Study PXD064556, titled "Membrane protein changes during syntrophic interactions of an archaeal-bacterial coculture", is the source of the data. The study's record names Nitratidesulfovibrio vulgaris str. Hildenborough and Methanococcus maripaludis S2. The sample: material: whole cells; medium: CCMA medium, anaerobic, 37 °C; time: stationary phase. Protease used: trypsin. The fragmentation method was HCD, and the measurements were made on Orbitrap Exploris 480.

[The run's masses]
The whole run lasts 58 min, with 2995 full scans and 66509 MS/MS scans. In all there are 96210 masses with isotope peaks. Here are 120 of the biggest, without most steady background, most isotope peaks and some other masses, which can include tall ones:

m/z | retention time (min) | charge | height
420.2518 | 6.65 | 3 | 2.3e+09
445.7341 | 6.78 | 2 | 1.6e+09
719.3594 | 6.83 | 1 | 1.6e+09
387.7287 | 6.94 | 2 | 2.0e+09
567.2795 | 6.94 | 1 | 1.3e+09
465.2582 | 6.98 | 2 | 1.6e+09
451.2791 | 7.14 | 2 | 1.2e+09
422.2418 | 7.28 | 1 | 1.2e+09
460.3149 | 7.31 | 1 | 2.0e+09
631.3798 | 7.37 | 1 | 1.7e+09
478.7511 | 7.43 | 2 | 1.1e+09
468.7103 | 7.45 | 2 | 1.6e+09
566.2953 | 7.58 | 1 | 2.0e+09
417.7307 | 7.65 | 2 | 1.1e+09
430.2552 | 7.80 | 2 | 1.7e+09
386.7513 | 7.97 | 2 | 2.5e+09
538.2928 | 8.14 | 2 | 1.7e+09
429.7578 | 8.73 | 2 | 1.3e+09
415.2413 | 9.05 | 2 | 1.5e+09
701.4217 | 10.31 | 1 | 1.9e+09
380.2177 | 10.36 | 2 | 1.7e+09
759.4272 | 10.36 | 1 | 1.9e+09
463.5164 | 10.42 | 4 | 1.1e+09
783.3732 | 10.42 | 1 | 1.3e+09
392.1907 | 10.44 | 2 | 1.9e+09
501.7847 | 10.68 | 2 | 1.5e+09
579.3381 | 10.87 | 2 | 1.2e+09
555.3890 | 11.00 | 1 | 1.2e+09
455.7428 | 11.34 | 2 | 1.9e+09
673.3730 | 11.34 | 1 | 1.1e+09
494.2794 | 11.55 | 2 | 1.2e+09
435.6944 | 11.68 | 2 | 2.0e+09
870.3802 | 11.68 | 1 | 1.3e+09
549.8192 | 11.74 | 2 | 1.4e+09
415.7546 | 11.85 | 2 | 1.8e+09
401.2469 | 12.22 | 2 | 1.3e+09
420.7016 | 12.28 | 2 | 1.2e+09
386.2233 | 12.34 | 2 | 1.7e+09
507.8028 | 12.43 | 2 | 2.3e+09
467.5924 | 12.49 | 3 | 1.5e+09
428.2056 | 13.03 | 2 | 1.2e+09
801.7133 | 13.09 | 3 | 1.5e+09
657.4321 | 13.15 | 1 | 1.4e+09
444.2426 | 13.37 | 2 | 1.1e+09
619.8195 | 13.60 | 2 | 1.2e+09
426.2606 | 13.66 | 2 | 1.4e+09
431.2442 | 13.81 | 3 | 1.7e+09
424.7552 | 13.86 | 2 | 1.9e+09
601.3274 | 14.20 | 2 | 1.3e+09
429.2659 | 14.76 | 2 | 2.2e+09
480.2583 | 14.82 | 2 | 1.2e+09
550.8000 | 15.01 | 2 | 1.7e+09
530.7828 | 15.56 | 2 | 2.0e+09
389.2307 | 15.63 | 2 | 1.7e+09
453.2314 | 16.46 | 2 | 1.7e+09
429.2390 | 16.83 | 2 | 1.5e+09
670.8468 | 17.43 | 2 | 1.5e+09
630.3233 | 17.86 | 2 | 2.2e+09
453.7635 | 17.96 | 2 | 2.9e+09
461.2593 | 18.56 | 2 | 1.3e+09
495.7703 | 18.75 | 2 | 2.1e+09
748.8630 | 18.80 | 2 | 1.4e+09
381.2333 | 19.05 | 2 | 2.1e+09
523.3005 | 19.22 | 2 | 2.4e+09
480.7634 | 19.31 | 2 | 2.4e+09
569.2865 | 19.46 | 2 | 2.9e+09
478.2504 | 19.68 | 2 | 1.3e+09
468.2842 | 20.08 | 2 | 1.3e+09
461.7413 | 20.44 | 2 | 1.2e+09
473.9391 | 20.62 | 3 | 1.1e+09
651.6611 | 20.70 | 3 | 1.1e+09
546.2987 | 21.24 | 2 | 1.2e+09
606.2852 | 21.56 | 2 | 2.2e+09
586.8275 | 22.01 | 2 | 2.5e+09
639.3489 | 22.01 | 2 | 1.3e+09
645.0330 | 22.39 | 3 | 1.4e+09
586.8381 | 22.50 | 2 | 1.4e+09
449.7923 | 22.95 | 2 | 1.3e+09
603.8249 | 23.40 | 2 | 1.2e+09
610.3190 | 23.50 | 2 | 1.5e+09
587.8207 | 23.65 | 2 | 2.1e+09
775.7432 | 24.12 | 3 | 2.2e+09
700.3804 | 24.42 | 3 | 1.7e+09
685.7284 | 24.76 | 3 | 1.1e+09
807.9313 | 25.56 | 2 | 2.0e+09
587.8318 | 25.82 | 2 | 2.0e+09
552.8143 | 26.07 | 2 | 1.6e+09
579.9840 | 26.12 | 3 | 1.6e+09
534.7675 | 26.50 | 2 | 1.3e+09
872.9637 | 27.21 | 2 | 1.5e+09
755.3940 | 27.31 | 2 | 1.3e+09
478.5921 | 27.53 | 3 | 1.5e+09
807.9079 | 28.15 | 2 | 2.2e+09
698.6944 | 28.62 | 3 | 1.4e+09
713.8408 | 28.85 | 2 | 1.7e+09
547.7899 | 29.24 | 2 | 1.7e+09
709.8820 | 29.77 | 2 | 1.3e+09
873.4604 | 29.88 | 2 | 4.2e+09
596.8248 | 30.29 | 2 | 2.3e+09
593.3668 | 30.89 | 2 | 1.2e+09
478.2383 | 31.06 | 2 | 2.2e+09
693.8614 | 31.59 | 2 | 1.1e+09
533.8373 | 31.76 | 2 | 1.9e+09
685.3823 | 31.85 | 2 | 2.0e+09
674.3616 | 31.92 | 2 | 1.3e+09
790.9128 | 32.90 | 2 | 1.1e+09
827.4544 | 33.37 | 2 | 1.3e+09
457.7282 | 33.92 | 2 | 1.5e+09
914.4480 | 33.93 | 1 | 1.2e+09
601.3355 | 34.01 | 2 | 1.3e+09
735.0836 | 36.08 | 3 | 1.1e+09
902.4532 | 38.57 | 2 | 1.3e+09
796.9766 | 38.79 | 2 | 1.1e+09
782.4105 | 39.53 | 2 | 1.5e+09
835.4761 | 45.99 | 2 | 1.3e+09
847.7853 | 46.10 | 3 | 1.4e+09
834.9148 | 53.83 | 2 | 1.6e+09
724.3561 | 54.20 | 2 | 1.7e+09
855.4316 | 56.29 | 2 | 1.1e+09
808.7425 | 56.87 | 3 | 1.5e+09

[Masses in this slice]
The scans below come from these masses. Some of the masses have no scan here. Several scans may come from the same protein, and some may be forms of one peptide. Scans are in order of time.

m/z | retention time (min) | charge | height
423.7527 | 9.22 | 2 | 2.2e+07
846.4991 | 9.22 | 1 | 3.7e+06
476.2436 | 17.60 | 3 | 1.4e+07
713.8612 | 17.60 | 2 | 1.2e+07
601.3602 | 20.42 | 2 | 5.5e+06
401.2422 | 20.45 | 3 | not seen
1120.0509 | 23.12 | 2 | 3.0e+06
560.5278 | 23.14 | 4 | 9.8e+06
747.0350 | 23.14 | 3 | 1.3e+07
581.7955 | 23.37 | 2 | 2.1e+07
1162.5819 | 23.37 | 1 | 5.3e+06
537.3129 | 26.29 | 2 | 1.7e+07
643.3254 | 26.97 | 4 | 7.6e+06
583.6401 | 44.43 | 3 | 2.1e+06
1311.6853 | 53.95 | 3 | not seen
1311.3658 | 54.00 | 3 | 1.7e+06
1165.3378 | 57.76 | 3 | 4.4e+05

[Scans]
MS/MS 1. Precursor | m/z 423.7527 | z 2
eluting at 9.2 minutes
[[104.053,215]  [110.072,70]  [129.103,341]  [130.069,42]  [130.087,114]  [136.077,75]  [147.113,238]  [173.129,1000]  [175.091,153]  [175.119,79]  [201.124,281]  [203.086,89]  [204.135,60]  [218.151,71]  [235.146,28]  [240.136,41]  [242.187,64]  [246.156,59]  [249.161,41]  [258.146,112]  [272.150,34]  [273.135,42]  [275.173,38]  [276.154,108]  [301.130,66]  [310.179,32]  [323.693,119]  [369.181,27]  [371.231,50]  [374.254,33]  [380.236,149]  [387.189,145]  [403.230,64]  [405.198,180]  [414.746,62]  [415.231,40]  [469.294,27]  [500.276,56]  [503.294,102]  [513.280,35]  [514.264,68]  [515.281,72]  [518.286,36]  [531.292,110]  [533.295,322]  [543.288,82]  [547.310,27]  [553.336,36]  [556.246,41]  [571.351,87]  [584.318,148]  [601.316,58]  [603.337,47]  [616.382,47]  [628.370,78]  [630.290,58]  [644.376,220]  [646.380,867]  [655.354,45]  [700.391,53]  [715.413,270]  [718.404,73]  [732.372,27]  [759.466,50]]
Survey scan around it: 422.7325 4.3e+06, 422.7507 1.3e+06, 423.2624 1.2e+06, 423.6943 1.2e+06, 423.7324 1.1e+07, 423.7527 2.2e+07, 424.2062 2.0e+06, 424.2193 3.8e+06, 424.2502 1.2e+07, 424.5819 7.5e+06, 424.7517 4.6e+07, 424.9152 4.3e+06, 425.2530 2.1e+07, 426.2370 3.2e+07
Peptide: SLLKEEK [confident]
Source protein: UTP--glucose-1-phosphate uridylyltransferase (MMP1091, Q6LYA0, Methanococcus maripaludis)
Fragment assignments:
[[104.053,215](unassigned)  [110.072,70](unassigned)  [129.103,341](y1-18)  [130.069,42](unassigned)  [130.087,114](y1-17)  [136.077,75](unassigned)  [147.113,238](y1)  [173.129,1000](a2)  [175.091,153](unassigned)  [175.119,79](unassigned)  [201.124,281](b2)  [203.086,89](unassigned)  [204.135,60](unassigned)  [218.151,71](unassigned)  [235.146,28](unassigned)  [240.136,41](unassigned)  [242.187,64](internal LK)  [246.156,59](unassigned)  [249.161,41](unassigned)  [258.146,112](y2-18)  [272.150,34](unassigned)  [273.135,42](unassigned)  [275.173,38](unassigned)  [276.154,108](y2)  [301.130,66](unassigned)  [310.179,32](unassigned)  [323.693,119](y5(2+))  [369.181,27](unassigned)  [371.231,50](y6-18(2+))  [374.254,33](unassigned)  [380.236,149](y6(2+))  [387.189,145](y3-18)  [403.230,64](unassigned)  [405.198,180](y3)  [414.746,62](precursor-18(2+))  [415.231,40](unassigned)  [469.294,27](unassigned)  [500.276,56](internal LKEE)  [503.294,102](unassigned)  [513.280,35](unassigned)  [514.264,68](unassigned)  [515.281,72](y4-18)  [518.286,36](unassigned)  [531.292,110](unassigned)  [533.295,322](y4)  [543.288,82](unassigned)  [547.310,27](unassigned)  [553.336,36](b5-18)  [556.246,41](unassigned)  [571.351,87](b5)  [584.318,148](unassigned)  [601.316,58](unassigned)  [603.337,47](unassigned)  [616.382,47](unassigned)  [628.370,78](y5-18)  [630.290,58](unassigned)  [644.376,220](unassigned)  [646.380,867](y5)  [655.354,45](unassigned)  [700.391,53](b6)  [715.413,270](unassigned)  [718.404,73](unassigned)  [732.372,27](unassigned)  [759.466,50](y6)]
Apparently also in the isolation window: MAIQQGAK, 2+, precursor 423.73. Ions: b2 203.09, y2 218.15, y3 275.17, y4 403.23, y5 531.29, y6 644.38, y7 715.41

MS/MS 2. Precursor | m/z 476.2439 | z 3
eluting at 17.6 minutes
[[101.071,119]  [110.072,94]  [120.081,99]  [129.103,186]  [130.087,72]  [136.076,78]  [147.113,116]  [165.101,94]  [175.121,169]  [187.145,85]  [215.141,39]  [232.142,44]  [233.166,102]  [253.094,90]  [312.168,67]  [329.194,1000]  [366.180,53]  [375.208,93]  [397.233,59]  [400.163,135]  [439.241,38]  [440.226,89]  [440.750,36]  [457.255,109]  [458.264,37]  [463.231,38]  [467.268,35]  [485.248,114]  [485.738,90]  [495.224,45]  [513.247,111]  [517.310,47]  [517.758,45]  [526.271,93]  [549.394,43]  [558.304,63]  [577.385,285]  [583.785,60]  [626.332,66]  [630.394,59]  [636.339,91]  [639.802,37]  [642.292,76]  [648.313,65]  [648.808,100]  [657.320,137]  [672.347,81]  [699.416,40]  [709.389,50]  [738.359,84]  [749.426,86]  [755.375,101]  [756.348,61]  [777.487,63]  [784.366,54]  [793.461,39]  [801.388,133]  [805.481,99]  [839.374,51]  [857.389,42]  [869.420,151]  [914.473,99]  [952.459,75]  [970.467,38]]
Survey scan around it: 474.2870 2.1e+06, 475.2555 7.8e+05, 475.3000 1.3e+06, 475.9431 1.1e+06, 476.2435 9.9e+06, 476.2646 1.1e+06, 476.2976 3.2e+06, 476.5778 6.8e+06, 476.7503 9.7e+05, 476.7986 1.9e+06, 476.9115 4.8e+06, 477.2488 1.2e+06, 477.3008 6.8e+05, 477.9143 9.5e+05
Peptide: IFDHLENTQPGR [confident]
Source protein: UTP--glucose-1-phosphate uridylyltransferase (MMP1091, Q6LYA0, Methanococcus maripaludis)
Fragment assignments:
[[101.071,119](imm Q)  [110.072,94](imm H)  [120.081,99](imm F)  [129.103,186](unassigned)  [130.087,72](unassigned)  [136.076,78](unassigned)  [147.113,116](unassigned)  [165.101,94](y3(2+))  [175.121,169](y1)  [187.145,85](unassigned)  [215.141,39](unassigned)  [232.142,44](y2)  [233.166,102](a2)  [253.094,90](internal DH)  [312.168,67](y3-17)  [329.194,1000](y3)  [366.180,53](internal DHL)  [375.208,93](unassigned)  [397.233,59](unassigned)  [400.163,135](internal FDH)  [439.241,38](y4-18)  [440.226,89](y4-17)  [440.750,36](unassigned)  [457.255,109](y4)  [458.264,37](unassigned)  [463.231,38](unassigned)  [467.268,35](unassigned)  [485.248,114](unassigned)  [485.738,90](b8(2+))  [495.224,45](internal DHLE)  [513.247,111](b4)  [517.310,47](unassigned)  [517.758,45](y9-17(2+))  [526.271,93](y9(2+))  [549.394,43](unassigned)  [558.304,63](y5)  [577.385,285](unassigned)  [583.785,60](y10(2+))  [626.332,66](b5)  [630.394,59](unassigned)  [636.339,91](unassigned)  [639.802,37](unassigned)  [642.292,76](unassigned)  [648.313,65](y11-18(2+))  [648.808,100](y11-17(2+))  [657.320,137](y11(2+))  [672.347,81](y6)  [699.416,40](unassigned)  [709.389,50](unassigned)  [738.359,84](unassigned)  [749.426,86](unassigned)  [755.375,101](b6)  [756.348,61](unassigned)  [777.487,63](unassigned)  [784.366,54](y7-17)  [793.461,39](unassigned)  [801.388,133](y7)  [805.481,99](unassigned)  [839.374,51](unassigned)  [857.389,42](unassigned)  [869.420,151](b7)  [914.473,99](y8)  [952.459,75](b8-18)  [970.467,38](b8)]

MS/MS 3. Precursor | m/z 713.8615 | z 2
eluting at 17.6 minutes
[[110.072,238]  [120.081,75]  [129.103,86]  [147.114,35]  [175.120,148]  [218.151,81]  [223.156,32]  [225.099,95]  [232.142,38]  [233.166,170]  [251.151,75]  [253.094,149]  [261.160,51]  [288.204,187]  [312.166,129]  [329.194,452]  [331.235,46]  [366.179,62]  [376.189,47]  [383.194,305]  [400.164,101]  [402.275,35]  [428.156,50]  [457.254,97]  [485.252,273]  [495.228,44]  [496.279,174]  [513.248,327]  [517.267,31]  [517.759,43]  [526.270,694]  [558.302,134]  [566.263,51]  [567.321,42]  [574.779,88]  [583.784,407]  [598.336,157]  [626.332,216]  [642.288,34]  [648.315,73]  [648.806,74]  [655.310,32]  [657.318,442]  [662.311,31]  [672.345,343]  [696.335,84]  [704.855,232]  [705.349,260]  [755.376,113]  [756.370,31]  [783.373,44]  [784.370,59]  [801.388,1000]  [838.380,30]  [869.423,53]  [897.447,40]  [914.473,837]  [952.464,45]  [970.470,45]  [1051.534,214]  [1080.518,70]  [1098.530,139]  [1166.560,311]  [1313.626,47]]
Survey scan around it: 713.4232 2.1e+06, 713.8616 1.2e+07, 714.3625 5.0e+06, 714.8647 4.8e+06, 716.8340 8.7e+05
Same neutral mass as scan 2, at another charge and at about the same time. The peaks in common include scan 2's y4, y5, y6, y7, y8, y9(2+), y10(2+) and y11(2+).
Peptide: IFDHLENTQPGR [confident]
Source protein: UTP--glucose-1-phosphate uridylyltransferase (MMP1091, Q6LYA0, Methanococcus maripaludis)
Fragment assignments:
[[110.072,238](imm H)  [120.081,75](imm F)  [129.103,86](unassigned)  [147.114,35](unassigned)  [175.120,148](y1)  [218.151,81](unassigned)  [223.156,32](internal HL-28)  [225.099,95](internal DH-28)  [232.142,38](y2)  [233.166,170](a2)  [251.151,75](internal HL)  [253.094,149](internal DH)  [261.160,51](b2)  [288.204,187](unassigned)  [312.166,129](y3-17)  [329.194,452](y3)  [331.235,46](unassigned)  [366.179,62](internal DHL)  [376.189,47](b3)  [383.194,305](unassigned)  [400.164,101](internal FDH)  [402.275,35](unassigned)  [428.156,50](unassigned)  [457.254,97](y4)  [485.252,273](a4)  [495.228,44](unassigned)  [496.279,174](unassigned)  [513.248,327](b4)  [517.267,31](y9-18(2+))  [517.759,43](y9-17(2+))  [526.270,694](y9(2+))  [558.302,134](y5)  [566.263,51](unassigned)  [567.321,42](unassigned)  [574.779,88](y10-18(2+))  [583.784,407](y10(2+))  [598.336,157](a5)  [626.332,216](b5)  [642.288,34](unassigned)  [648.315,73](y11-18(2+))  [648.806,74](y11-17(2+))  [655.310,32](unassigned)  [657.318,442](y11(2+))  [662.311,31](unassigned)  [672.345,343](y6)  [696.335,84](unassigned)  [704.855,232](precursor-18(2+))  [705.349,260](precursor-17(2+))  [755.376,113](b6)  [756.370,31](unassigned)  [783.373,44](y7-18)  [784.370,59](unassigned)  [801.388,1000](y7)  [838.380,30](unassigned)  [869.423,53](b7)  [897.447,40](y8-17)  [914.473,837](y8)  [952.464,45](b8-18)  [970.470,45](b8)  [1051.534,214](y9)  [1080.518,70](b9-18)  [1098.530,139](b9)  [1166.560,311](y10)  [1313.626,47](y11)]

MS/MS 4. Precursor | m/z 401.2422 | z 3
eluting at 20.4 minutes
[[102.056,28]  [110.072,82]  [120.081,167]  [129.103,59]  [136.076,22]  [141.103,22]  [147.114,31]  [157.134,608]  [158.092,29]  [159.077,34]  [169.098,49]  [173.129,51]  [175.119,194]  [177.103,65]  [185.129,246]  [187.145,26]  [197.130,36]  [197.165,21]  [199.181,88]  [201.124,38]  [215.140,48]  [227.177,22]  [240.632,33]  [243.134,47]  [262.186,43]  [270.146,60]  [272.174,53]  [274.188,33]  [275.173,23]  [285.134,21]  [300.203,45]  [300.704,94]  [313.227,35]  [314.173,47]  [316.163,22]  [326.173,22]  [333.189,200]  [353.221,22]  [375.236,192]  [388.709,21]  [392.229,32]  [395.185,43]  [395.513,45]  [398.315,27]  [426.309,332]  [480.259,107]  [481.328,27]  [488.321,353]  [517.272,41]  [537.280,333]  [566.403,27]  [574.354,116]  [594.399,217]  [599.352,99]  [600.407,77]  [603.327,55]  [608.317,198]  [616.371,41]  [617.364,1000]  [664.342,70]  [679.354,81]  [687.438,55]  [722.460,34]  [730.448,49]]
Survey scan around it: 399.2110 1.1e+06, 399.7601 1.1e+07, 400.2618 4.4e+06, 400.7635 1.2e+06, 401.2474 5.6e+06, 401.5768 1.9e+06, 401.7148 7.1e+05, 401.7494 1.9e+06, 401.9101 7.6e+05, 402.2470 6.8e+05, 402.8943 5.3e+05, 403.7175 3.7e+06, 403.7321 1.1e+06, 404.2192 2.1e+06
Peptide: KAIIPAAGFGTR [confident]
Source protein: UTP--glucose-1-phosphate uridylyltransferase (MMP1091, Q6LYA0, Methanococcus maripaludis)
Fragment assignments:
[[102.056,28](unassigned)  [110.072,82](unassigned)  [120.081,167](imm F)  [129.103,59](unassigned)  [136.076,22](unassigned)  [141.103,22](unassigned)  [147.114,31](unassigned)  [157.134,608](unassigned)  [158.092,29](y1-17)  [159.077,34](unassigned)  [169.098,49](unassigned)  [173.129,51](unassigned)  [175.119,194](y1)  [177.103,65](unassigned)  [185.129,246](unassigned)  [187.145,26](unassigned)  [197.130,36](unassigned)  [197.165,21](unassigned)  [199.181,88](unassigned)  [201.124,38](unassigned)  [215.140,48](unassigned)  [227.177,22](unassigned)  [240.632,33](y4(2+))  [243.134,47](unassigned)  [262.186,43](b5(2+))  [270.146,60](unassigned)  [272.174,53](unassigned)  [274.188,33](unassigned)  [275.173,23](unassigned)  [285.134,21](unassigned)  [300.203,45](unassigned)  [300.704,94](unassigned)  [313.227,35](b3)  [314.173,47](unassigned)  [316.163,22](y3-17)  [326.173,22](unassigned)  [333.189,200](y3)  [353.221,22](b8-17(2+))  [375.236,192](unassigned)  [388.709,21](y8(2+))  [392.229,32](unassigned)  [395.185,43](unassigned)  [395.513,45](unassigned)  [398.315,27](a4)  [426.309,332](b4)  [480.259,107](y4)  [481.328,27](unassigned)  [488.321,353](unassigned)  [517.272,41](unassigned)  [537.280,333](y5)  [566.403,27](a6)  [574.354,116](unassigned)  [594.399,217](b6)  [599.352,99](unassigned)  [600.407,77](unassigned)  [603.327,55](unassigned)  [608.317,198](y6)  [616.371,41](unassigned)  [617.364,1000](unassigned)  [664.342,70](unassigned)  [679.354,81](y7)  [687.438,55](unassigned)  [722.460,34](b8)  [730.448,49](unassigned)]
Apparently also in the isolation window: ALEITVR, 2+, precursor 401.25. Ions: b2 185.13, y2 274.19, b3 314.17, y3 375.24, y4 488.32, y5 617.36, y6 730.45

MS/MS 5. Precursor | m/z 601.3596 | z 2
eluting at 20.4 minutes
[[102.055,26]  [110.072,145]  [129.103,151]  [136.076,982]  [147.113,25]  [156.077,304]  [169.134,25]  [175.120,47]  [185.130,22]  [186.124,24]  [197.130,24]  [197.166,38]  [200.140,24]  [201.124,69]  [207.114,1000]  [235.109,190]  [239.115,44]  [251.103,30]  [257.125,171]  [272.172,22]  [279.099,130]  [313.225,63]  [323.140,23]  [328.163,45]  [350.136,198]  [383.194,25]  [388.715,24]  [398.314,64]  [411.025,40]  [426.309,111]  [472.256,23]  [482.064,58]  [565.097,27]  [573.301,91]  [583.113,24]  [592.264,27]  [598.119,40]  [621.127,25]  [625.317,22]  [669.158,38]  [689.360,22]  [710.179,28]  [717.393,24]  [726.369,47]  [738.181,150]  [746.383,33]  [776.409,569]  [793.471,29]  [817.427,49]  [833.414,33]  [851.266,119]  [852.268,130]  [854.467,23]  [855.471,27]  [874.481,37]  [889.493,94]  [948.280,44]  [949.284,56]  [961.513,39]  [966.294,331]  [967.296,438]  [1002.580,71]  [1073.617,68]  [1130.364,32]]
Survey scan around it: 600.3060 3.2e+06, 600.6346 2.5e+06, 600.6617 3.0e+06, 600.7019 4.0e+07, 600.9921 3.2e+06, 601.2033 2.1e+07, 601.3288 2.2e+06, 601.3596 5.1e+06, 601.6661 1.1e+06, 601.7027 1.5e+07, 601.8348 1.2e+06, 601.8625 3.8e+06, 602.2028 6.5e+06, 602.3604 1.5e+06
The same neutral mass as scan 4, in a different charge state and at about the same time. The peaks in common include that scan's b3, b4 and y1.
Peptide: KAIIPAAGFGTR [probable]
Source protein: UTP--glucose-1-phosphate uridylyltransferase (MMP1091, Q6LYA0, Methanococcus maripaludis)
Fragment assignments:
[[102.055,26](unassigned)  [110.072,145](unassigned)  [129.103,151](unassigned)  [136.076,982](unassigned)  [147.113,25](unassigned)  [156.077,304](unassigned)  [169.134,25](unassigned)  [175.120,47](y1)  [185.130,22](unassigned)  [186.124,24](unassigned)  [197.130,24](unassigned)  [197.166,38](unassigned)  [200.140,24](b2)  [201.124,69](unassigned)  [207.114,1000](unassigned)  [235.109,190](unassigned)  [239.115,44](unassigned)  [251.103,30](unassigned)  [257.125,171](unassigned)  [272.172,22](unassigned)  [279.099,130](unassigned)  [313.225,63](b3)  [323.140,23](unassigned)  [328.163,45](unassigned)  [350.136,198](unassigned)  [383.194,25](unassigned)  [388.715,24](unassigned)  [398.314,64](a4)  [411.025,40](unassigned)  [426.309,111](b4)  [472.256,23](unassigned)  [482.064,58](unassigned)  [565.097,27](unassigned)  [573.301,91](unassigned)  [583.113,24](unassigned)  [592.264,27](unassigned)  [598.119,40](unassigned)  [621.127,25](unassigned)  [625.317,22](unassigned)  [669.158,38](unassigned)  [689.360,22](unassigned)  [710.179,28](unassigned)  [717.393,24](unassigned)  [726.369,47](unassigned)  [738.181,150](unassigned)  [746.383,33](unassigned)  [776.409,569](y8)  [793.471,29](unassigned)  [817.427,49](unassigned)  [833.414,33](unassigned)  [851.266,119](unassigned)  [852.268,130](unassigned)  [854.467,23](unassigned)  [855.471,27](unassigned)  [874.481,37](unassigned)  [889.493,94](y9)  [948.280,44](unassigned)  [949.284,56](unassigned)  [961.513,39](unassigned)  [966.294,331](unassigned)  [967.296,438](unassigned)  [1002.580,71](y10)  [1073.617,68](y11)  [1130.364,32](unassigned)]
Apparently also in the isolation window: KTPGVEIEISGGGSGNGIK, 3+, precursor 600.66. Ions: y1 147.11, y8 689.36, y9 746.38, y10 833.41, b8 854.47

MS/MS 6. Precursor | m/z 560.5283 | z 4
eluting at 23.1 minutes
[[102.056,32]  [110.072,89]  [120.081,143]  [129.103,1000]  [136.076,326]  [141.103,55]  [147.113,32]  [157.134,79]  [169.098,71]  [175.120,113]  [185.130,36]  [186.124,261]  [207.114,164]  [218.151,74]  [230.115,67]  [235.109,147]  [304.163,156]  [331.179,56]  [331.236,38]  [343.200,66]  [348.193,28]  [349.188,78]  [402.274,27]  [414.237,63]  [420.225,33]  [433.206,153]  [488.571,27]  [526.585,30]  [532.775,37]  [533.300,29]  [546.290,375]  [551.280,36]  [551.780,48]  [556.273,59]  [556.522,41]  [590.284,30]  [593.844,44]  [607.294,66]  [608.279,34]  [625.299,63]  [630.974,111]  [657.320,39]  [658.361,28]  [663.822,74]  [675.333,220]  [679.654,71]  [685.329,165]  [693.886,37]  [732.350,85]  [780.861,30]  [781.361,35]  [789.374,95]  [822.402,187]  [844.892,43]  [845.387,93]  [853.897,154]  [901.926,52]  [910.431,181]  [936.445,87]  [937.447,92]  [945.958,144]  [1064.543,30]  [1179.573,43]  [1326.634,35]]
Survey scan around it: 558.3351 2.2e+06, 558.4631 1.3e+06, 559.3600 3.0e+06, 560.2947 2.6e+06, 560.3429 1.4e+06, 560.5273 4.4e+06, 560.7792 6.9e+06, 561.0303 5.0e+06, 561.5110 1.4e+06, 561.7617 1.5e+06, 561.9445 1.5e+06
Peptide: GKYAIENHFDKNFELEER [confident]
Source protein: UTP--glucose-1-phosphate uridylyltransferase (MMP1091, Q6LYA0, Methanococcus maripaludis)
Fragment assignments:
[[102.056,32](imm E)  [110.072,89](imm H)  [120.081,143](imm F)  [129.103,1000](unassigned)  [136.076,326](imm Y)  [141.103,55](unassigned)  [147.113,32](unassigned)  [157.134,79](internal AI-28)  [169.098,71](b2-17)  [175.120,113](y1)  [185.130,36](internal AI)  [186.124,261](b2)  [207.114,164](internal YA-28)  [218.151,74](unassigned)  [230.115,67](unassigned)  [235.109,147](internal YA)  [304.163,156](y2)  [331.179,56](b3-18)  [331.236,38](unassigned)  [343.200,66](unassigned)  [348.193,28](internal YAI)  [349.188,78](b3)  [402.274,27](unassigned)  [414.237,63](unassigned)  [420.225,33](b4)  [433.206,153](y3)  [488.571,27](y11(3+))  [526.585,30](y12(3+))  [532.775,37](y8(2+))  [533.300,29](unassigned)  [546.290,375](y4)  [551.280,36](unassigned)  [551.780,48](unassigned)  [556.273,59](precursor-17(4+))  [556.522,41](precursor-17(4+) iso1)  [590.284,30](y9(2+))  [593.844,44](unassigned)  [607.294,66](y14(3+))  [608.279,34](unassigned)  [625.299,63](unassigned)  [630.974,111](y15(3+))  [657.320,39](y5-18)  [658.361,28](unassigned)  [663.822,74](y10(2+))  [675.333,220](y5)  [679.654,71](unassigned)  [685.329,165](y16(3+))  [693.886,37](unassigned)  [732.350,85](y11(2+))  [780.861,30](y12-17(2+))  [781.361,35](y12-17(2+) iso1)  [789.374,95](y12(2+))  [822.402,187](y6)  [844.892,43](y13-18(2+))  [845.387,93](y13-17(2+))  [853.897,154](y13(2+))  [901.926,52](y14-17(2+))  [910.431,181](y14(2+))  [936.445,87](y7)  [937.447,92](y15-17(2+))  [945.958,144](y15(2+))  [1064.543,30](y8)  [1179.573,43](y9)  [1326.634,35](y10)]

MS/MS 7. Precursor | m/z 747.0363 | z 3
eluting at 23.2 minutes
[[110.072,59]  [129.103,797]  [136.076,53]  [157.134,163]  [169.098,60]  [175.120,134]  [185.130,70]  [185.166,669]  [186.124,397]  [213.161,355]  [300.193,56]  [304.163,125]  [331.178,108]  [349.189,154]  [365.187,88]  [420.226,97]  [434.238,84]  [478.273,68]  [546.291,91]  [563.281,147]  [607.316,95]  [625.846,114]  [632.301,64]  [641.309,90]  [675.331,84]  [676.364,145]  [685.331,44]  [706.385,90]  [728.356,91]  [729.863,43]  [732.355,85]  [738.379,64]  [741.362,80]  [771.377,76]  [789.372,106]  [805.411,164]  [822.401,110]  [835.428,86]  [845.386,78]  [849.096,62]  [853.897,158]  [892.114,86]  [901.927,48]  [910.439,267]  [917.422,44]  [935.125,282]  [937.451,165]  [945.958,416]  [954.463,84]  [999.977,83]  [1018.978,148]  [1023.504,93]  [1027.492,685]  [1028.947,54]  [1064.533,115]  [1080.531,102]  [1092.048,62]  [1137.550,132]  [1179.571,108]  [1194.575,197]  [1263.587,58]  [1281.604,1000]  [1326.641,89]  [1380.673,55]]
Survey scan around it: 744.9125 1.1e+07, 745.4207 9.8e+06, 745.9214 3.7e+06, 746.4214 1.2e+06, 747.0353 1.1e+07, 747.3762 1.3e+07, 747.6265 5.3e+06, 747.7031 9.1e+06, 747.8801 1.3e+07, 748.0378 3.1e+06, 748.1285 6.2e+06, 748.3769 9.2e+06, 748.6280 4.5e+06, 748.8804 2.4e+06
The same neutral mass as scan 6, at another charge and at about the same time. The peaks in common include that scan's y9, y10, y11(2+), y12(2+), y13(2+), y14(2+), y15(2+) and y16(3+).
Peptide: GKYAIENHFDKNFELEER [confident]
Source protein: UTP--glucose-1-phosphate uridylyltransferase (MMP1091, Q6LYA0, Methanococcus maripaludis)
Fragment assignments:
[[110.072,59](imm H)  [129.103,797](unassigned)  [136.076,53](imm Y)  [157.134,163](unassigned)  [169.098,60](b2-17)  [175.120,134](y1)  [185.130,70](unassigned)  [185.166,669](unassigned)  [186.124,397](b2)  [213.161,355](unassigned)  [300.193,56](unassigned)  [304.163,125](y2)  [331.178,108](b3-18)  [349.189,154](b3)  [365.187,88](unassigned)  [420.226,97](b4)  [434.238,84](unassigned)  [478.273,68](unassigned)  [546.291,91](y4)  [563.281,147](unassigned)  [607.316,95](unassigned)  [625.846,114](unassigned)  [632.301,64](unassigned)  [641.309,90](unassigned)  [675.331,84](y5)  [676.364,145](unassigned)  [685.331,44](y16(3+))  [706.385,90](unassigned)  [728.356,91](unassigned)  [729.863,43](unassigned)  [732.355,85](y11(2+))  [738.379,64](unassigned)  [741.362,80](precursor-17(3+))  [771.377,76](unassigned)  [789.372,106](y12(2+))  [805.411,164](unassigned)  [822.401,110](y6)  [835.428,86](unassigned)  [845.386,78](y13-17(2+))  [849.096,62](unassigned)  [853.897,158](y13(2+))  [892.114,86](unassigned)  [901.927,48](y14-17(2+))  [910.439,267](y14(2+))  [917.422,44](unassigned)  [935.125,282](unassigned)  [937.451,165](y15-17(2+))  [945.958,416](y15(2+))  [954.463,84](unassigned)  [999.977,83](unassigned)  [1018.978,148](y16-17(2+))  [1023.504,93](unassigned)  [1027.492,685](y16(2+))  [1028.947,54](unassigned)  [1064.533,115](y8)  [1080.531,102](unassigned)  [1092.048,62](unassigned)  [1137.550,132](unassigned)  [1179.571,108](y9)  [1194.575,197](unassigned)  [1263.587,58](unassigned)  [1281.604,1000](unassigned)  [1326.641,89](y10)  [1380.673,55](unassigned)]
Apparently also in the isolation window: IVSGGGSTEVELSMK, 2+, precursor 747.38. Ions: b2 213.16, b3 300.19, y3 365.19, y4 478.27, y5 607.32, y6 706.39, y7 835.43, y9 1023.50, y10 1080.53, y11 1137.55, y12 1194.58, y13 1281.60, y14 1380.67

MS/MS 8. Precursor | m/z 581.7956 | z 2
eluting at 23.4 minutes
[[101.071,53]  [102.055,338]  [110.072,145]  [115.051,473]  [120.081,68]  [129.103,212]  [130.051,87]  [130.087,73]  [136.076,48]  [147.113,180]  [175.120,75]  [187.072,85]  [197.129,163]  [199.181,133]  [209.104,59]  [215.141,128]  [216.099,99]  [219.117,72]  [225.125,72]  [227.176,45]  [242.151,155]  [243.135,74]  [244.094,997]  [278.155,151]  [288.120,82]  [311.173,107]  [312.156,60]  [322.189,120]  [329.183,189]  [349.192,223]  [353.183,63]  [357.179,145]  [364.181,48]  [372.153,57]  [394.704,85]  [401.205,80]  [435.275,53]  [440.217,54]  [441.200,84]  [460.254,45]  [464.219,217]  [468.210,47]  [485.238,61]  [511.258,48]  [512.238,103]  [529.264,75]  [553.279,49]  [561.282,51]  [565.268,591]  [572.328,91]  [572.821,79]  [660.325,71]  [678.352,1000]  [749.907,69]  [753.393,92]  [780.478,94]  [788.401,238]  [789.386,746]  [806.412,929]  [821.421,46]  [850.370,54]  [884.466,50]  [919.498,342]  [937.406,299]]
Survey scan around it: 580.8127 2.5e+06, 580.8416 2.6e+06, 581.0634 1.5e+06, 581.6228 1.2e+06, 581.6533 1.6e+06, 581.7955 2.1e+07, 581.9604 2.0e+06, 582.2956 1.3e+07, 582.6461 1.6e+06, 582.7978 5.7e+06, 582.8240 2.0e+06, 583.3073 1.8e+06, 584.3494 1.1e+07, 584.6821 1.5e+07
Peptide: GGEIQLTDAMK [confident]
Source protein: UTP--glucose-1-phosphate uridylyltransferase (MMP1091, Q6LYA0, Methanococcus maripaludis)
Fragment assignments:
[[101.071,53](imm Q)  [102.055,338](imm E)  [110.072,145](unassigned)  [115.051,473](b2)  [120.081,68](unassigned)  [129.103,212](y1-18)  [130.051,87](unassigned)  [130.087,73](y1-17)  [136.076,48](unassigned)  [147.113,180](y1)  [175.120,75](unassigned)  [187.072,85](internal GE)  [197.129,163](internal LT-18)  [199.181,133](unassigned)  [209.104,59](unassigned)  [215.141,128](internal LT)  [216.099,99](a3)  [219.117,72](unassigned)  [225.125,72](internal EI-18)  [227.176,45](unassigned)  [242.151,155](internal IQ)  [243.135,74](internal EI)  [244.094,997](b3)  [278.155,151](y2)  [288.120,82](internal TDA)  [311.173,107](unassigned)  [312.156,60](unassigned)  [322.189,120](unassigned)  [329.183,189](a4)  [349.192,223](y3)  [353.183,63](unassigned)  [357.179,145](b4)  [364.181,48](unassigned)  [372.153,57](unassigned)  [394.704,85](y7-18(2+))  [401.205,80](internal LTDA)  [435.275,53](unassigned)  [440.217,54](unassigned)  [441.200,84](unassigned)  [460.254,45](y8(2+))  [464.219,217](y4)  [468.210,47](b5-17)  [485.238,61](b5)  [511.258,48](unassigned)  [512.238,103](unassigned)  [529.264,75](unassigned)  [553.279,49](y10(2+))  [561.282,51](unassigned)  [565.268,591](y5)  [572.328,91](unassigned)  [572.821,79](unassigned)  [660.325,71](unassigned)  [678.352,1000](y6)  [749.907,69](unassigned)  [753.393,92](unassigned)  [780.478,94](unassigned)  [788.401,238](y7-18)  [789.386,746](y7-17)  [806.412,929](y7)  [821.421,46](unassigned)  [850.370,54](unassigned)  [884.466,50](unassigned)  [919.498,342](y8)  [937.406,299](unassigned)]

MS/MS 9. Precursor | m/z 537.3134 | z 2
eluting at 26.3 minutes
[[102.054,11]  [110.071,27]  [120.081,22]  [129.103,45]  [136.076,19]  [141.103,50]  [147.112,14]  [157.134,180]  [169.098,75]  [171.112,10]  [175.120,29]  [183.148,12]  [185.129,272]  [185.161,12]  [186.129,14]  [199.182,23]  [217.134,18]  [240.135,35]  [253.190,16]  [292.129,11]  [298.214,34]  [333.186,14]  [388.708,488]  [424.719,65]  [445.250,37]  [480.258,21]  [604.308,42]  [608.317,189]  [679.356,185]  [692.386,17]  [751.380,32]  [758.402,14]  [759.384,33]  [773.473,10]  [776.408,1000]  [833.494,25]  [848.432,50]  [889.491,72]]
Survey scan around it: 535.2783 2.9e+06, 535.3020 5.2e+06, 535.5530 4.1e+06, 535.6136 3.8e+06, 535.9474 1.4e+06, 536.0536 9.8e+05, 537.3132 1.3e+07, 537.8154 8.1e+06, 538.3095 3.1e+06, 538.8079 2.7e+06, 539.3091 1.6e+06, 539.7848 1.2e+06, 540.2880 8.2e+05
Compared with scan 5, this peptide measures about 128.09 Da lighter. The peaks in common include that scan's y1, y8 and y9. Shifted by that mass: that scan's b3 to 185.13 (b2 here), b4 to 298.21 (b3 here).
Peptide: AIIPAAGFGTR [confident]
Source protein: UTP--glucose-1-phosphate uridylyltransferase (MMP1091, Q6LYA0, Methanococcus maripaludis)
Fragment assignments:
[[102.054,11](unassigned)  [110.071,27](unassigned)  [120.081,22](imm F)  [129.103,45](unassigned)  [136.076,19](unassigned)  [141.103,50](internal PA-28)  [147.112,14](unassigned)  [157.134,180](a2)  [169.098,75](internal PA)  [171.112,10](unassigned)  [175.120,29](y1)  [183.148,12](unassigned)  [185.129,272](b2)  [185.161,12](unassigned)  [186.129,14](unassigned)  [199.182,23](unassigned)  [217.134,18](unassigned)  [240.135,35](internal PAA)  [253.190,16](unassigned)  [292.129,11](unassigned)  [298.214,34](b3)  [333.186,14](y3)  [388.708,488](y8(2+))  [424.719,65](unassigned)  [445.250,37](y9(2+))  [480.258,21](y4)  [604.308,42](unassigned)  [608.317,189](y6)  [679.356,185](y7)  [692.386,17](unassigned)  [751.380,32](unassigned)  [758.402,14](y8-18)  [759.384,33](y8-17)  [773.473,10](unassigned)  [776.408,1000](y8)  [833.494,25](unassigned)  [848.432,50](unassigned)  [889.491,72](y9)]

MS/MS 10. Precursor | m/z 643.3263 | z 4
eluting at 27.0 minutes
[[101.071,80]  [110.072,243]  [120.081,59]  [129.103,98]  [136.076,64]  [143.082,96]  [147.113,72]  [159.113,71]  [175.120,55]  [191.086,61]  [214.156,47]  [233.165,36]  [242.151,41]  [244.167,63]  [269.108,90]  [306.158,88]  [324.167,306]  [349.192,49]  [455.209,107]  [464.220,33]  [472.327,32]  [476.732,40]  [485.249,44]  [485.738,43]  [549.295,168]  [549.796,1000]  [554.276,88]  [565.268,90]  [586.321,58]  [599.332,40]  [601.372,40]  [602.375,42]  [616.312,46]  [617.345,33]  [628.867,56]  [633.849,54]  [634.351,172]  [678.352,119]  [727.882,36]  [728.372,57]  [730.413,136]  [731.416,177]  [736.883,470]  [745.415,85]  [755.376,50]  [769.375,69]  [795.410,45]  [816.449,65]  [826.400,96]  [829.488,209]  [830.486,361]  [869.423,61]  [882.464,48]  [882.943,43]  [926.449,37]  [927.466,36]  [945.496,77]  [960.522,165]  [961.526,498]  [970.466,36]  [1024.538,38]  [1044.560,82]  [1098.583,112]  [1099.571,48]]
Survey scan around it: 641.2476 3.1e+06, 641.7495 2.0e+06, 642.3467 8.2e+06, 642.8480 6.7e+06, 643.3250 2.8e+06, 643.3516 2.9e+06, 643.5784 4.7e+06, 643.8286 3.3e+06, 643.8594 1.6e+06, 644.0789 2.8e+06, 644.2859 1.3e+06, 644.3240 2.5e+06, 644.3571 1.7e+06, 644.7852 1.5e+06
Relative to scan 2, the neutral mass is about 1143.57 Da heavier. Recurring here: scan 2's b6, b7, b8 and b8(2+). Moved by the same mass, divided by the ion's charge: that scan's y3(2+) to 736.88 (y14(2+) here).
Peptide: IFDHLENTQPGRGGEIQLTDAMK [confident]
Source protein: UTP--glucose-1-phosphate uridylyltransferase (MMP1091, Q6LYA0, Methanococcus maripaludis)
Fragment assignments:
[[101.071,80](imm Q)  [110.072,243](imm H)  [120.081,59](imm F)  [129.103,98](y1-18)  [136.076,64](unassigned)  [143.082,96](unassigned)  [147.113,72](y1)  [159.113,71](unassigned)  [175.120,55](unassigned)  [191.086,61](unassigned)  [214.156,47](unassigned)  [233.165,36](a2)  [242.151,41](unassigned)  [244.167,63](unassigned)  [269.108,90](unassigned)  [306.158,88](unassigned)  [324.167,306](unassigned)  [349.192,49](y3)  [455.209,107](unassigned)  [464.220,33](y4)  [472.327,32](unassigned)  [476.732,40](b8-18(2+))  [485.249,44](unassigned)  [485.738,43](b8(2+))  [549.295,168](unassigned)  [549.796,1000](unassigned)  [554.276,88](unassigned)  [565.268,90](y5)  [586.321,58](unassigned)  [599.332,40](unassigned)  [601.372,40](unassigned)  [602.375,42](unassigned)  [616.312,46](unassigned)  [617.345,33](unassigned)  [628.867,56](unassigned)  [633.849,54](unassigned)  [634.351,172](unassigned)  [678.352,119](y6)  [727.882,36](y14-18(2+))  [728.372,57](y14-17(2+))  [730.413,136](unassigned)  [731.416,177](unassigned)  [736.883,470](y14(2+))  [745.415,85](unassigned)  [755.376,50](b6)  [769.375,69](unassigned)  [795.410,45](unassigned)  [816.449,65](unassigned)  [826.400,96](b15(2+))  [829.488,209](unassigned)  [830.486,361](unassigned)  [869.423,61](b7)  [882.464,48](unassigned)  [882.943,43](b16(2+))  [926.449,37](unassigned)  [927.466,36](unassigned)  [945.496,77](unassigned)  [960.522,165](unassigned)  [961.526,498](unassigned)  [970.466,36](b8)  [1024.538,38](unassigned)  [1044.560,82](unassigned)  [1098.583,112](unassigned)  [1099.571,48](unassigned)]
Apparently also in the isolation window: SVHMVEEILAR, 2+, precursor 642.35. Ions: y1 175.12, b3 324.17, b4 455.21, y4 472.33, b5 554.28, y5 601.37, y6 730.41, y7 829.49, y8 960.52

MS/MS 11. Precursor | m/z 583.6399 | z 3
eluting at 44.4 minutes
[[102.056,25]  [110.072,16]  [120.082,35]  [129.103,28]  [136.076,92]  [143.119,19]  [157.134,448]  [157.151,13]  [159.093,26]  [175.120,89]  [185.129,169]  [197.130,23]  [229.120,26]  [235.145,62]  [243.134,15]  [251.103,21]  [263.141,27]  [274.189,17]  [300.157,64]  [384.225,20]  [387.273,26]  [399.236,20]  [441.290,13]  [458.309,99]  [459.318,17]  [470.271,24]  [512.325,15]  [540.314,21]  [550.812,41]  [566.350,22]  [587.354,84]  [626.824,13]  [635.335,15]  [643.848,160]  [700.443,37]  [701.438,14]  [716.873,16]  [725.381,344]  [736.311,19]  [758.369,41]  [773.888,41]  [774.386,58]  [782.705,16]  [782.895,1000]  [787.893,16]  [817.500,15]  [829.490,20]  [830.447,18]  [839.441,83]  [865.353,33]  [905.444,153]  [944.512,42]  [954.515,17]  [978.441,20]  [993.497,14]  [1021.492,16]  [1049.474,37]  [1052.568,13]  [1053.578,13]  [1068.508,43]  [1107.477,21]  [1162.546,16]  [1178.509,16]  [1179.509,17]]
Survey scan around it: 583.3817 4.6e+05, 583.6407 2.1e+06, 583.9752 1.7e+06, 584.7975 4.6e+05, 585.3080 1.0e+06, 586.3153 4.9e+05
Peptide: ALDYWRDELEALVR [confident]
Source protein: 2-hydroxyglutaryl-CoA dehydratase, D-component (DVU_2540, Q728R3, Nitratidesulfovibrio vulgaris)
Fragment assignments:
[[102.056,25](imm E)  [110.072,16](unassigned)  [120.082,35](unassigned)  [129.103,28](unassigned)  [136.076,92](imm Y)  [143.119,19](unassigned)  [157.134,448](a2)  [157.151,13](unassigned)  [159.093,26](imm W)  [175.120,89](y1)  [185.129,169](b2)  [197.130,23](unassigned)  [229.120,26](internal LD)  [235.145,62](unassigned)  [243.134,15](internal EL)  [251.103,21](unassigned)  [263.141,27](unassigned)  [274.189,17](y2)  [300.157,64](b3)  [384.225,20](unassigned)  [387.273,26](y3)  [399.236,20](unassigned)  [441.290,13](unassigned)  [458.309,99](y4)  [459.318,17](unassigned)  [470.271,24](unassigned)  [512.325,15](unassigned)  [540.314,21](unassigned)  [550.812,41](y9(2+))  [566.350,22](unassigned)  [587.354,84](y5)  [626.824,13](unassigned)  [635.335,15](y10-17(2+))  [643.848,160](y10(2+))  [700.443,37](y6)  [701.438,14](unassigned)  [716.873,16](y11-17(2+))  [725.381,344](y11(2+))  [736.311,19](unassigned)  [758.369,41](unassigned)  [773.888,41](y12-18(2+))  [774.386,58](y12-17(2+))  [782.705,16](unassigned)  [782.895,1000](y12(2+))  [787.893,16](b13(2+))  [817.500,15](unassigned)  [829.490,20](y7)  [830.447,18](unassigned)  [839.441,83](y13(2+))  [865.353,33](unassigned)  [905.444,153](unassigned)  [944.512,42](y8)  [954.515,17](unassigned)  [978.441,20](unassigned)  [993.497,14](unassigned)  [1021.492,16](unassigned)  [1049.474,37](b8)  [1052.568,13](unassigned)  [1053.578,13](unassigned)  [1068.508,43](unassigned)  [1107.477,21](unassigned)  [1162.546,16](unassigned)  [1178.509,16](unassigned)  [1179.509,17](unassigned)]

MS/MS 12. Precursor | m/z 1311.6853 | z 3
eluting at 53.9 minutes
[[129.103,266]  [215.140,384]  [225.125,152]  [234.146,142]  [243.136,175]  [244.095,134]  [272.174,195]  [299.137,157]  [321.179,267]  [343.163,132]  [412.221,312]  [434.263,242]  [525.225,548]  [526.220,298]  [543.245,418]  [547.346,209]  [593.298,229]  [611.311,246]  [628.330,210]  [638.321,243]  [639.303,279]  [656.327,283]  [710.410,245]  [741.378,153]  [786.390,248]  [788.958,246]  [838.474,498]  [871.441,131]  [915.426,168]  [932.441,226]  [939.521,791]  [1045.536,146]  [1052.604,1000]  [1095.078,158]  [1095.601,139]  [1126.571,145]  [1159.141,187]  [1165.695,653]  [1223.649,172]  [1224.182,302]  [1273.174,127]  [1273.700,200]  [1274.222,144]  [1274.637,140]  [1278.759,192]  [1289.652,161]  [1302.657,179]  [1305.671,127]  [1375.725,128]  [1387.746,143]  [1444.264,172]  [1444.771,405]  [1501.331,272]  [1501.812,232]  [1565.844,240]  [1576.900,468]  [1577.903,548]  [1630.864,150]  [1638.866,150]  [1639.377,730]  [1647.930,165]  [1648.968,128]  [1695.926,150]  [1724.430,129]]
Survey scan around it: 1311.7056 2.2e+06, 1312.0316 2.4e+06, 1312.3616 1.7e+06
Peptide: ELENGIFEINDLVEKPTVEDAPSNLIITGAYLLSSK via the M+1 peak [probable]
Source protein: UTP--glucose-1-phosphate uridylyltransferase (MMP1091, Q6LYA0, Methanococcus maripaludis)
Fragment assignments:
[[129.103,266](y1-18)  [215.140,384](a2)  [225.125,152](b2-18)  [234.146,142](y2)  [243.136,175](b2)  [244.095,134](internal EN)  [272.174,195](unassigned)  [299.137,157](internal PSN)  [321.179,267](y3)  [343.163,132](internal IND)  [412.221,312](internal PSNL)  [434.263,242](y4)  [525.225,548](b5-18)  [526.220,298](b5-17)  [543.245,418](b5)  [547.346,209](y5)  [593.298,229](unassigned)  [611.311,246](unassigned)  [628.330,210](a6)  [638.321,243](b6-18)  [639.303,279](b6-17)  [656.327,283](b6)  [710.410,245](y6)  [741.378,153](unassigned)  [786.390,248](unassigned)  [788.958,246](y15(2+))  [838.474,498](y8)  [871.441,131](unassigned)  [915.426,168](b8-17)  [932.441,226](b8)  [939.521,791](y9)  [1045.536,146](b9)  [1052.604,1000](y10)  [1095.078,158](y21(2+))  [1095.601,139](unassigned)  [1126.571,145](unassigned)  [1159.141,187](y22(2+))  [1165.695,653](y11)  [1223.649,172](y23(2+))  [1224.182,302](unassigned)  [1273.174,127](y24(2+))  [1273.700,200](unassigned)  [1274.222,144](unassigned)  [1274.637,140](unassigned)  [1278.759,192](y12)  [1289.652,161](unassigned)  [1302.657,179](unassigned)  [1305.671,127](precursor-17(3+))  [1375.725,128](unassigned)  [1387.746,143](unassigned)  [1444.264,172](y27(2+))  [1444.771,405](y27(2+) iso1)  [1501.331,272](unassigned)  [1501.812,232](unassigned)  [1565.844,240](unassigned)  [1576.900,468](y15)  [1577.903,548](y15 iso1)  [1630.864,150](unassigned)  [1638.866,150](y30(2+))  [1639.377,730](y30(2+) iso1)  [1647.930,165](y16)  [1648.968,128](unassigned)  [1695.926,150](unassigned)  [1724.430,129](unassigned)]

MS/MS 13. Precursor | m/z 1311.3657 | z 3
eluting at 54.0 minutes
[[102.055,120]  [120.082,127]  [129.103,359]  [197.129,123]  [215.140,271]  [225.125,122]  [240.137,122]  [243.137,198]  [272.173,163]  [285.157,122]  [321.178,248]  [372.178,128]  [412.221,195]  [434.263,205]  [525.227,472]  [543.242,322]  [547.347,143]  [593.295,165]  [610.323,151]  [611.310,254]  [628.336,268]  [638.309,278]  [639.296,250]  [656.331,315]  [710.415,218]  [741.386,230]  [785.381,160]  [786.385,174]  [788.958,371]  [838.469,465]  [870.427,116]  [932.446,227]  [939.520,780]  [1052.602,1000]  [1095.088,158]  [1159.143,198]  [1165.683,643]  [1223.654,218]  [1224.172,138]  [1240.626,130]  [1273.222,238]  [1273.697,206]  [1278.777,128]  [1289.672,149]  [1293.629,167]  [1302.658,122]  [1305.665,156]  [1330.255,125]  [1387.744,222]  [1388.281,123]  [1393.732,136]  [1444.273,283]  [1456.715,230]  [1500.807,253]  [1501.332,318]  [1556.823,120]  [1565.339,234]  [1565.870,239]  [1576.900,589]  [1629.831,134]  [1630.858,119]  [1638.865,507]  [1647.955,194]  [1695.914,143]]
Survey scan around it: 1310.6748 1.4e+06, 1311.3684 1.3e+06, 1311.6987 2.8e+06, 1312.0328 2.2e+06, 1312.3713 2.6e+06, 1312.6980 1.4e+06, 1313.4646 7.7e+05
Peptide: ELENGIFEINDLVEKPTVEDAPSNLIITGAYLLSSK [confident]
Source protein: UTP--glucose-1-phosphate uridylyltransferase (MMP1091, Q6LYA0, Methanococcus maripaludis)
Fragment assignments:
[[102.055,120](a1)  [120.082,127](imm F)  [129.103,359](y1-18)  [197.129,123](unassigned)  [215.140,271](a2)  [225.125,122](b2-18)  [240.137,122](unassigned)  [243.137,198](b2)  [272.173,163](unassigned)  [285.157,122](internal NGI)  [321.178,248](y3)  [372.178,128](b3)  [412.221,195](internal PSNL)  [434.263,205](y4)  [525.227,472](b5-18)  [543.242,322](b5)  [547.347,143](y5)  [593.295,165](unassigned)  [610.323,151](unassigned)  [611.310,254](unassigned)  [628.336,268](a6)  [638.309,278](b6-18)  [639.296,250](b6-17)  [656.331,315](b6)  [710.415,218](y6)  [741.386,230](unassigned)  [785.381,160](b7-18)  [786.385,174](unassigned)  [788.958,371](y15(2+))  [838.469,465](y8)  [870.427,116](unassigned)  [932.446,227](b8)  [939.520,780](y9)  [1052.602,1000](y10)  [1095.088,158](y21(2+))  [1159.143,198](y22(2+))  [1165.683,643](y11)  [1223.654,218](y23(2+))  [1224.172,138](unassigned)  [1240.626,130](unassigned)  [1273.222,238](unassigned)  [1273.697,206](unassigned)  [1278.777,128](y12)  [1289.672,149](unassigned)  [1293.629,167](unassigned)  [1302.658,122](unassigned)  [1305.665,156](precursor-17(3+))  [1330.255,125](unassigned)  [1387.744,222](unassigned)  [1388.281,123](unassigned)  [1393.732,136](unassigned)  [1444.273,283](y27(2+))  [1456.715,230](unassigned)  [1500.807,253](y28(2+))  [1501.332,318](unassigned)  [1556.823,120](y29-17(2+))  [1565.339,234](y29(2+))  [1565.870,239](unassigned)  [1576.900,589](y15)  [1629.831,134](unassigned)  [1630.858,119](unassigned)  [1638.865,507](y30(2+))  [1647.955,194](y16)  [1695.914,143](unassigned)]

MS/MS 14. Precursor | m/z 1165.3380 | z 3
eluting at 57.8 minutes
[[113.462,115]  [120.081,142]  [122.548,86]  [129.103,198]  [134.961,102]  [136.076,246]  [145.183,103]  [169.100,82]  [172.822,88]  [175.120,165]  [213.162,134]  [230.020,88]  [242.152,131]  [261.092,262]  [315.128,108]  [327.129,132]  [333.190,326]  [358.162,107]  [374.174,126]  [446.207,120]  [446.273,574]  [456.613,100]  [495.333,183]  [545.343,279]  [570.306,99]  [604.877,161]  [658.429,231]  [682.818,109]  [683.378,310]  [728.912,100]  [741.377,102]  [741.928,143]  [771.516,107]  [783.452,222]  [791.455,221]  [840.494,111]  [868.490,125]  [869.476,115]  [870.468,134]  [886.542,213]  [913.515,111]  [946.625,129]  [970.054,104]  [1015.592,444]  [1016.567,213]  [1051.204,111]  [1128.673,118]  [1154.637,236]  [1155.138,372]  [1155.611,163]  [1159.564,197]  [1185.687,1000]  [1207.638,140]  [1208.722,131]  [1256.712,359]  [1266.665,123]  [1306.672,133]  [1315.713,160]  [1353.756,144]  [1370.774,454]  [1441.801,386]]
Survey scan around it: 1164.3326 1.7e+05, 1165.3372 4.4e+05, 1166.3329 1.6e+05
Peptide: EMLPVLGKPIIQYVIEDLANAGIEDILVITGR via the M+1 peak [probable]
Source protein: UTP--glucose-1-phosphate uridylyltransferase (MMP1091, Q6LYA0, Methanococcus maripaludis)
Fragment assignments:
[[113.462,115](unassigned)  [120.081,142](unassigned)  [122.548,86](unassigned)  [129.103,198](unassigned)  [134.961,102](unassigned)  [136.076,246](imm Y)  [145.183,103](unassigned)  [169.100,82](unassigned)  [172.822,88](unassigned)  [175.120,165](y1)  [213.162,134](internal VL)  [230.020,88](unassigned)  [242.152,131](internal IQ)  [261.092,262](b2)  [315.128,108](unassigned)  [327.129,132](unassigned)  [333.190,326](y3)  [358.162,107](internal IED)  [374.174,126](b3)  [446.207,120](unassigned)  [446.273,574](y4)  [456.613,100](unassigned)  [495.333,183](internal PVLGK)  [545.343,279](y5)  [570.306,99](b5)  [604.877,161](unassigned)  [658.429,231](y6)  [682.818,109](unassigned)  [683.378,310](b6)  [728.912,100](unassigned)  [741.377,102](unassigned)  [741.928,143](b13(2+))  [771.516,107](y7)  [783.452,222](unassigned)  [791.455,221](b14(2+))  [840.494,111](unassigned)  [868.490,125](b8)  [869.476,115](unassigned)  [870.468,134](unassigned)  [886.542,213](y8)  [913.515,111](unassigned)  [946.625,129](unassigned)  [970.054,104](b17(2+))  [1015.592,444](y9)  [1016.567,213](unassigned)  [1051.204,111](unassigned)  [1128.673,118](y10)  [1154.637,236](b21(2+))  [1155.138,372](b21(2+) iso1)  [1155.611,163](unassigned)  [1159.564,197](unassigned)  [1185.687,1000](y11)  [1207.638,140](unassigned)  [1208.722,131](unassigned)  [1256.712,359](y12)  [1266.665,123](unassigned)  [1306.672,133](unassigned)  [1315.713,160](unassigned)  [1353.756,144](y13-17)  [1370.774,454](y13)  [1441.801,386](y14)]

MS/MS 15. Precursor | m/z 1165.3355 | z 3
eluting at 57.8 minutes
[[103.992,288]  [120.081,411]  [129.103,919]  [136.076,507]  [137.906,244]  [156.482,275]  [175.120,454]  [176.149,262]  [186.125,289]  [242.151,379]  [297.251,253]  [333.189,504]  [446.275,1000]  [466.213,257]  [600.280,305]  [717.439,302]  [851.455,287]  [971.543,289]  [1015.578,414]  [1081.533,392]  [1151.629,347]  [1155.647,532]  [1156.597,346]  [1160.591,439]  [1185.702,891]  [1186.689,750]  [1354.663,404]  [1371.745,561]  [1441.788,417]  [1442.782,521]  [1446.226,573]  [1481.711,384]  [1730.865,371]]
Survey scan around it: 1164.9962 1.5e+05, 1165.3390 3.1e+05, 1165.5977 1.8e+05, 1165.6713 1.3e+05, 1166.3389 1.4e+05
Peptide: EMLPVLGKPIIQYVIEDLANAGIDDILIITGR via the M+1 peak [unlikely]; EMLPVLGKPIIQYVIEDLANAGIEDILVITGR via the M+1 peak [unlikely]; EMLPVLGKPIIQYVIEDLAN(+0.98)AGIEDILVITGR [unlikely]
Fragment assignments for the leading candidate:
[[103.992,288](unassigned)  [120.081,411](unassigned)  [129.103,919](unassigned)  [136.076,507](imm Y)  [137.906,244](unassigned)  [156.482,275](unassigned)  [175.120,454](y1)  [176.149,262](unassigned)  [186.125,289](unassigned)  [242.151,379](internal AGI)  [297.251,253](unassigned)  [333.189,504](y3)  [446.275,1000](y4)  [466.213,257](unassigned)  [600.280,305](unassigned)  [717.439,302](unassigned)  [851.455,287](b8-17)  [971.543,289](unassigned)  [1015.578,414](y9)  [1081.533,392](unassigned)  [1151.629,347](y21(2+))  [1155.647,532](unassigned)  [1156.597,346](unassigned)  [1160.591,439](unassigned)  [1185.702,891](y11)  [1186.689,750](unassigned)  [1354.663,404](unassigned)  [1371.745,561](unassigned)  [1441.788,417](y14)  [1442.782,521](y14 iso1)  [1446.226,573](unassigned)  [1481.711,384](unassigned)  [1730.865,371](unassigned)]

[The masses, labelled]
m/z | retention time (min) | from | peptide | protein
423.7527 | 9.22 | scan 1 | SLLKEEK | UTP--glucose-1-phosphate uridylyltransferase (Q6LYA0)
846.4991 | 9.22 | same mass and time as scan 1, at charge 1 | SLLKEEK | UTP--glucose-1-phosphate uridylyltransferase (Q6LYA0)
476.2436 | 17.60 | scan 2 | IFDHLENTQPGR | UTP--glucose-1-phosphate uridylyltransferase (Q6LYA0)
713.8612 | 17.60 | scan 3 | IFDHLENTQPGR | UTP--glucose-1-phosphate uridylyltransferase (Q6LYA0)
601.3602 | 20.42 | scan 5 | KAIIPAAGFGTR | UTP--glucose-1-phosphate uridylyltransferase (Q6LYA0)
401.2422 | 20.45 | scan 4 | KAIIPAAGFGTR | UTP--glucose-1-phosphate uridylyltransferase (Q6LYA0)
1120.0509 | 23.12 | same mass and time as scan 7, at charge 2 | GKYAIENHFDKNFELEER | UTP--glucose-1-phosphate uridylyltransferase (Q6LYA0)
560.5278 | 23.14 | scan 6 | GKYAIENHFDKNFELEER | UTP--glucose-1-phosphate uridylyltransferase (Q6LYA0)
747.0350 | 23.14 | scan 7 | GKYAIENHFDKNFELEER | UTP--glucose-1-phosphate uridylyltransferase (Q6LYA0)
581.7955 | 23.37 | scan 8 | GGEIQLTDAMK | UTP--glucose-1-phosphate uridylyltransferase (Q6LYA0)
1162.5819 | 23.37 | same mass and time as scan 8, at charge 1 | GGEIQLTDAMK | UTP--glucose-1-phosphate uridylyltransferase (Q6LYA0)
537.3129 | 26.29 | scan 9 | AIIPAAGFGTR | UTP--glucose-1-phosphate uridylyltransferase (Q6LYA0)
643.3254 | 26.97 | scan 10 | IFDHLENTQPGRGGEIQLTDAMK | UTP--glucose-1-phosphate uridylyltransferase (Q6LYA0)
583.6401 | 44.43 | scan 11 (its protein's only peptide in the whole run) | ALDYWRDELEALVR | 2-hydroxyglutaryl-CoA dehydratase, D-component (Q728R3) (rests on one peptide)
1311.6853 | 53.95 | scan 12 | ELENGIFEINDLVEKPTVEDAPSNLIITGAYLLSSK via the M+1 peak | UTP--glucose-1-phosphate uridylyltransferase (Q6LYA0)
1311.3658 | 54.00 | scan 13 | ELENGIFEINDLVEKPTVEDAPSNLIITGAYLLSSK | UTP--glucose-1-phosphate uridylyltransferase (Q6LYA0)
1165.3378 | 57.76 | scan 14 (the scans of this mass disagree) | EMLPVLGKPIIQYVIEDLANAGIEDILVITGR via the M+1 peak | UTP--glucose-1-phosphate uridylyltransferase (Q6LYA0)

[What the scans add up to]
- Scans 1, 2, 3, 4, 5, 6, 7, 8, 9, 10, 12, 13 and 14: 9 peptides of UTP--glucose-1-phosphate uridylyltransferase (MMP1091, Q6LYA0, Methanococcus maripaludis). These scans cover residues 4-15, 26-75 and 173-238 of its 282 residues.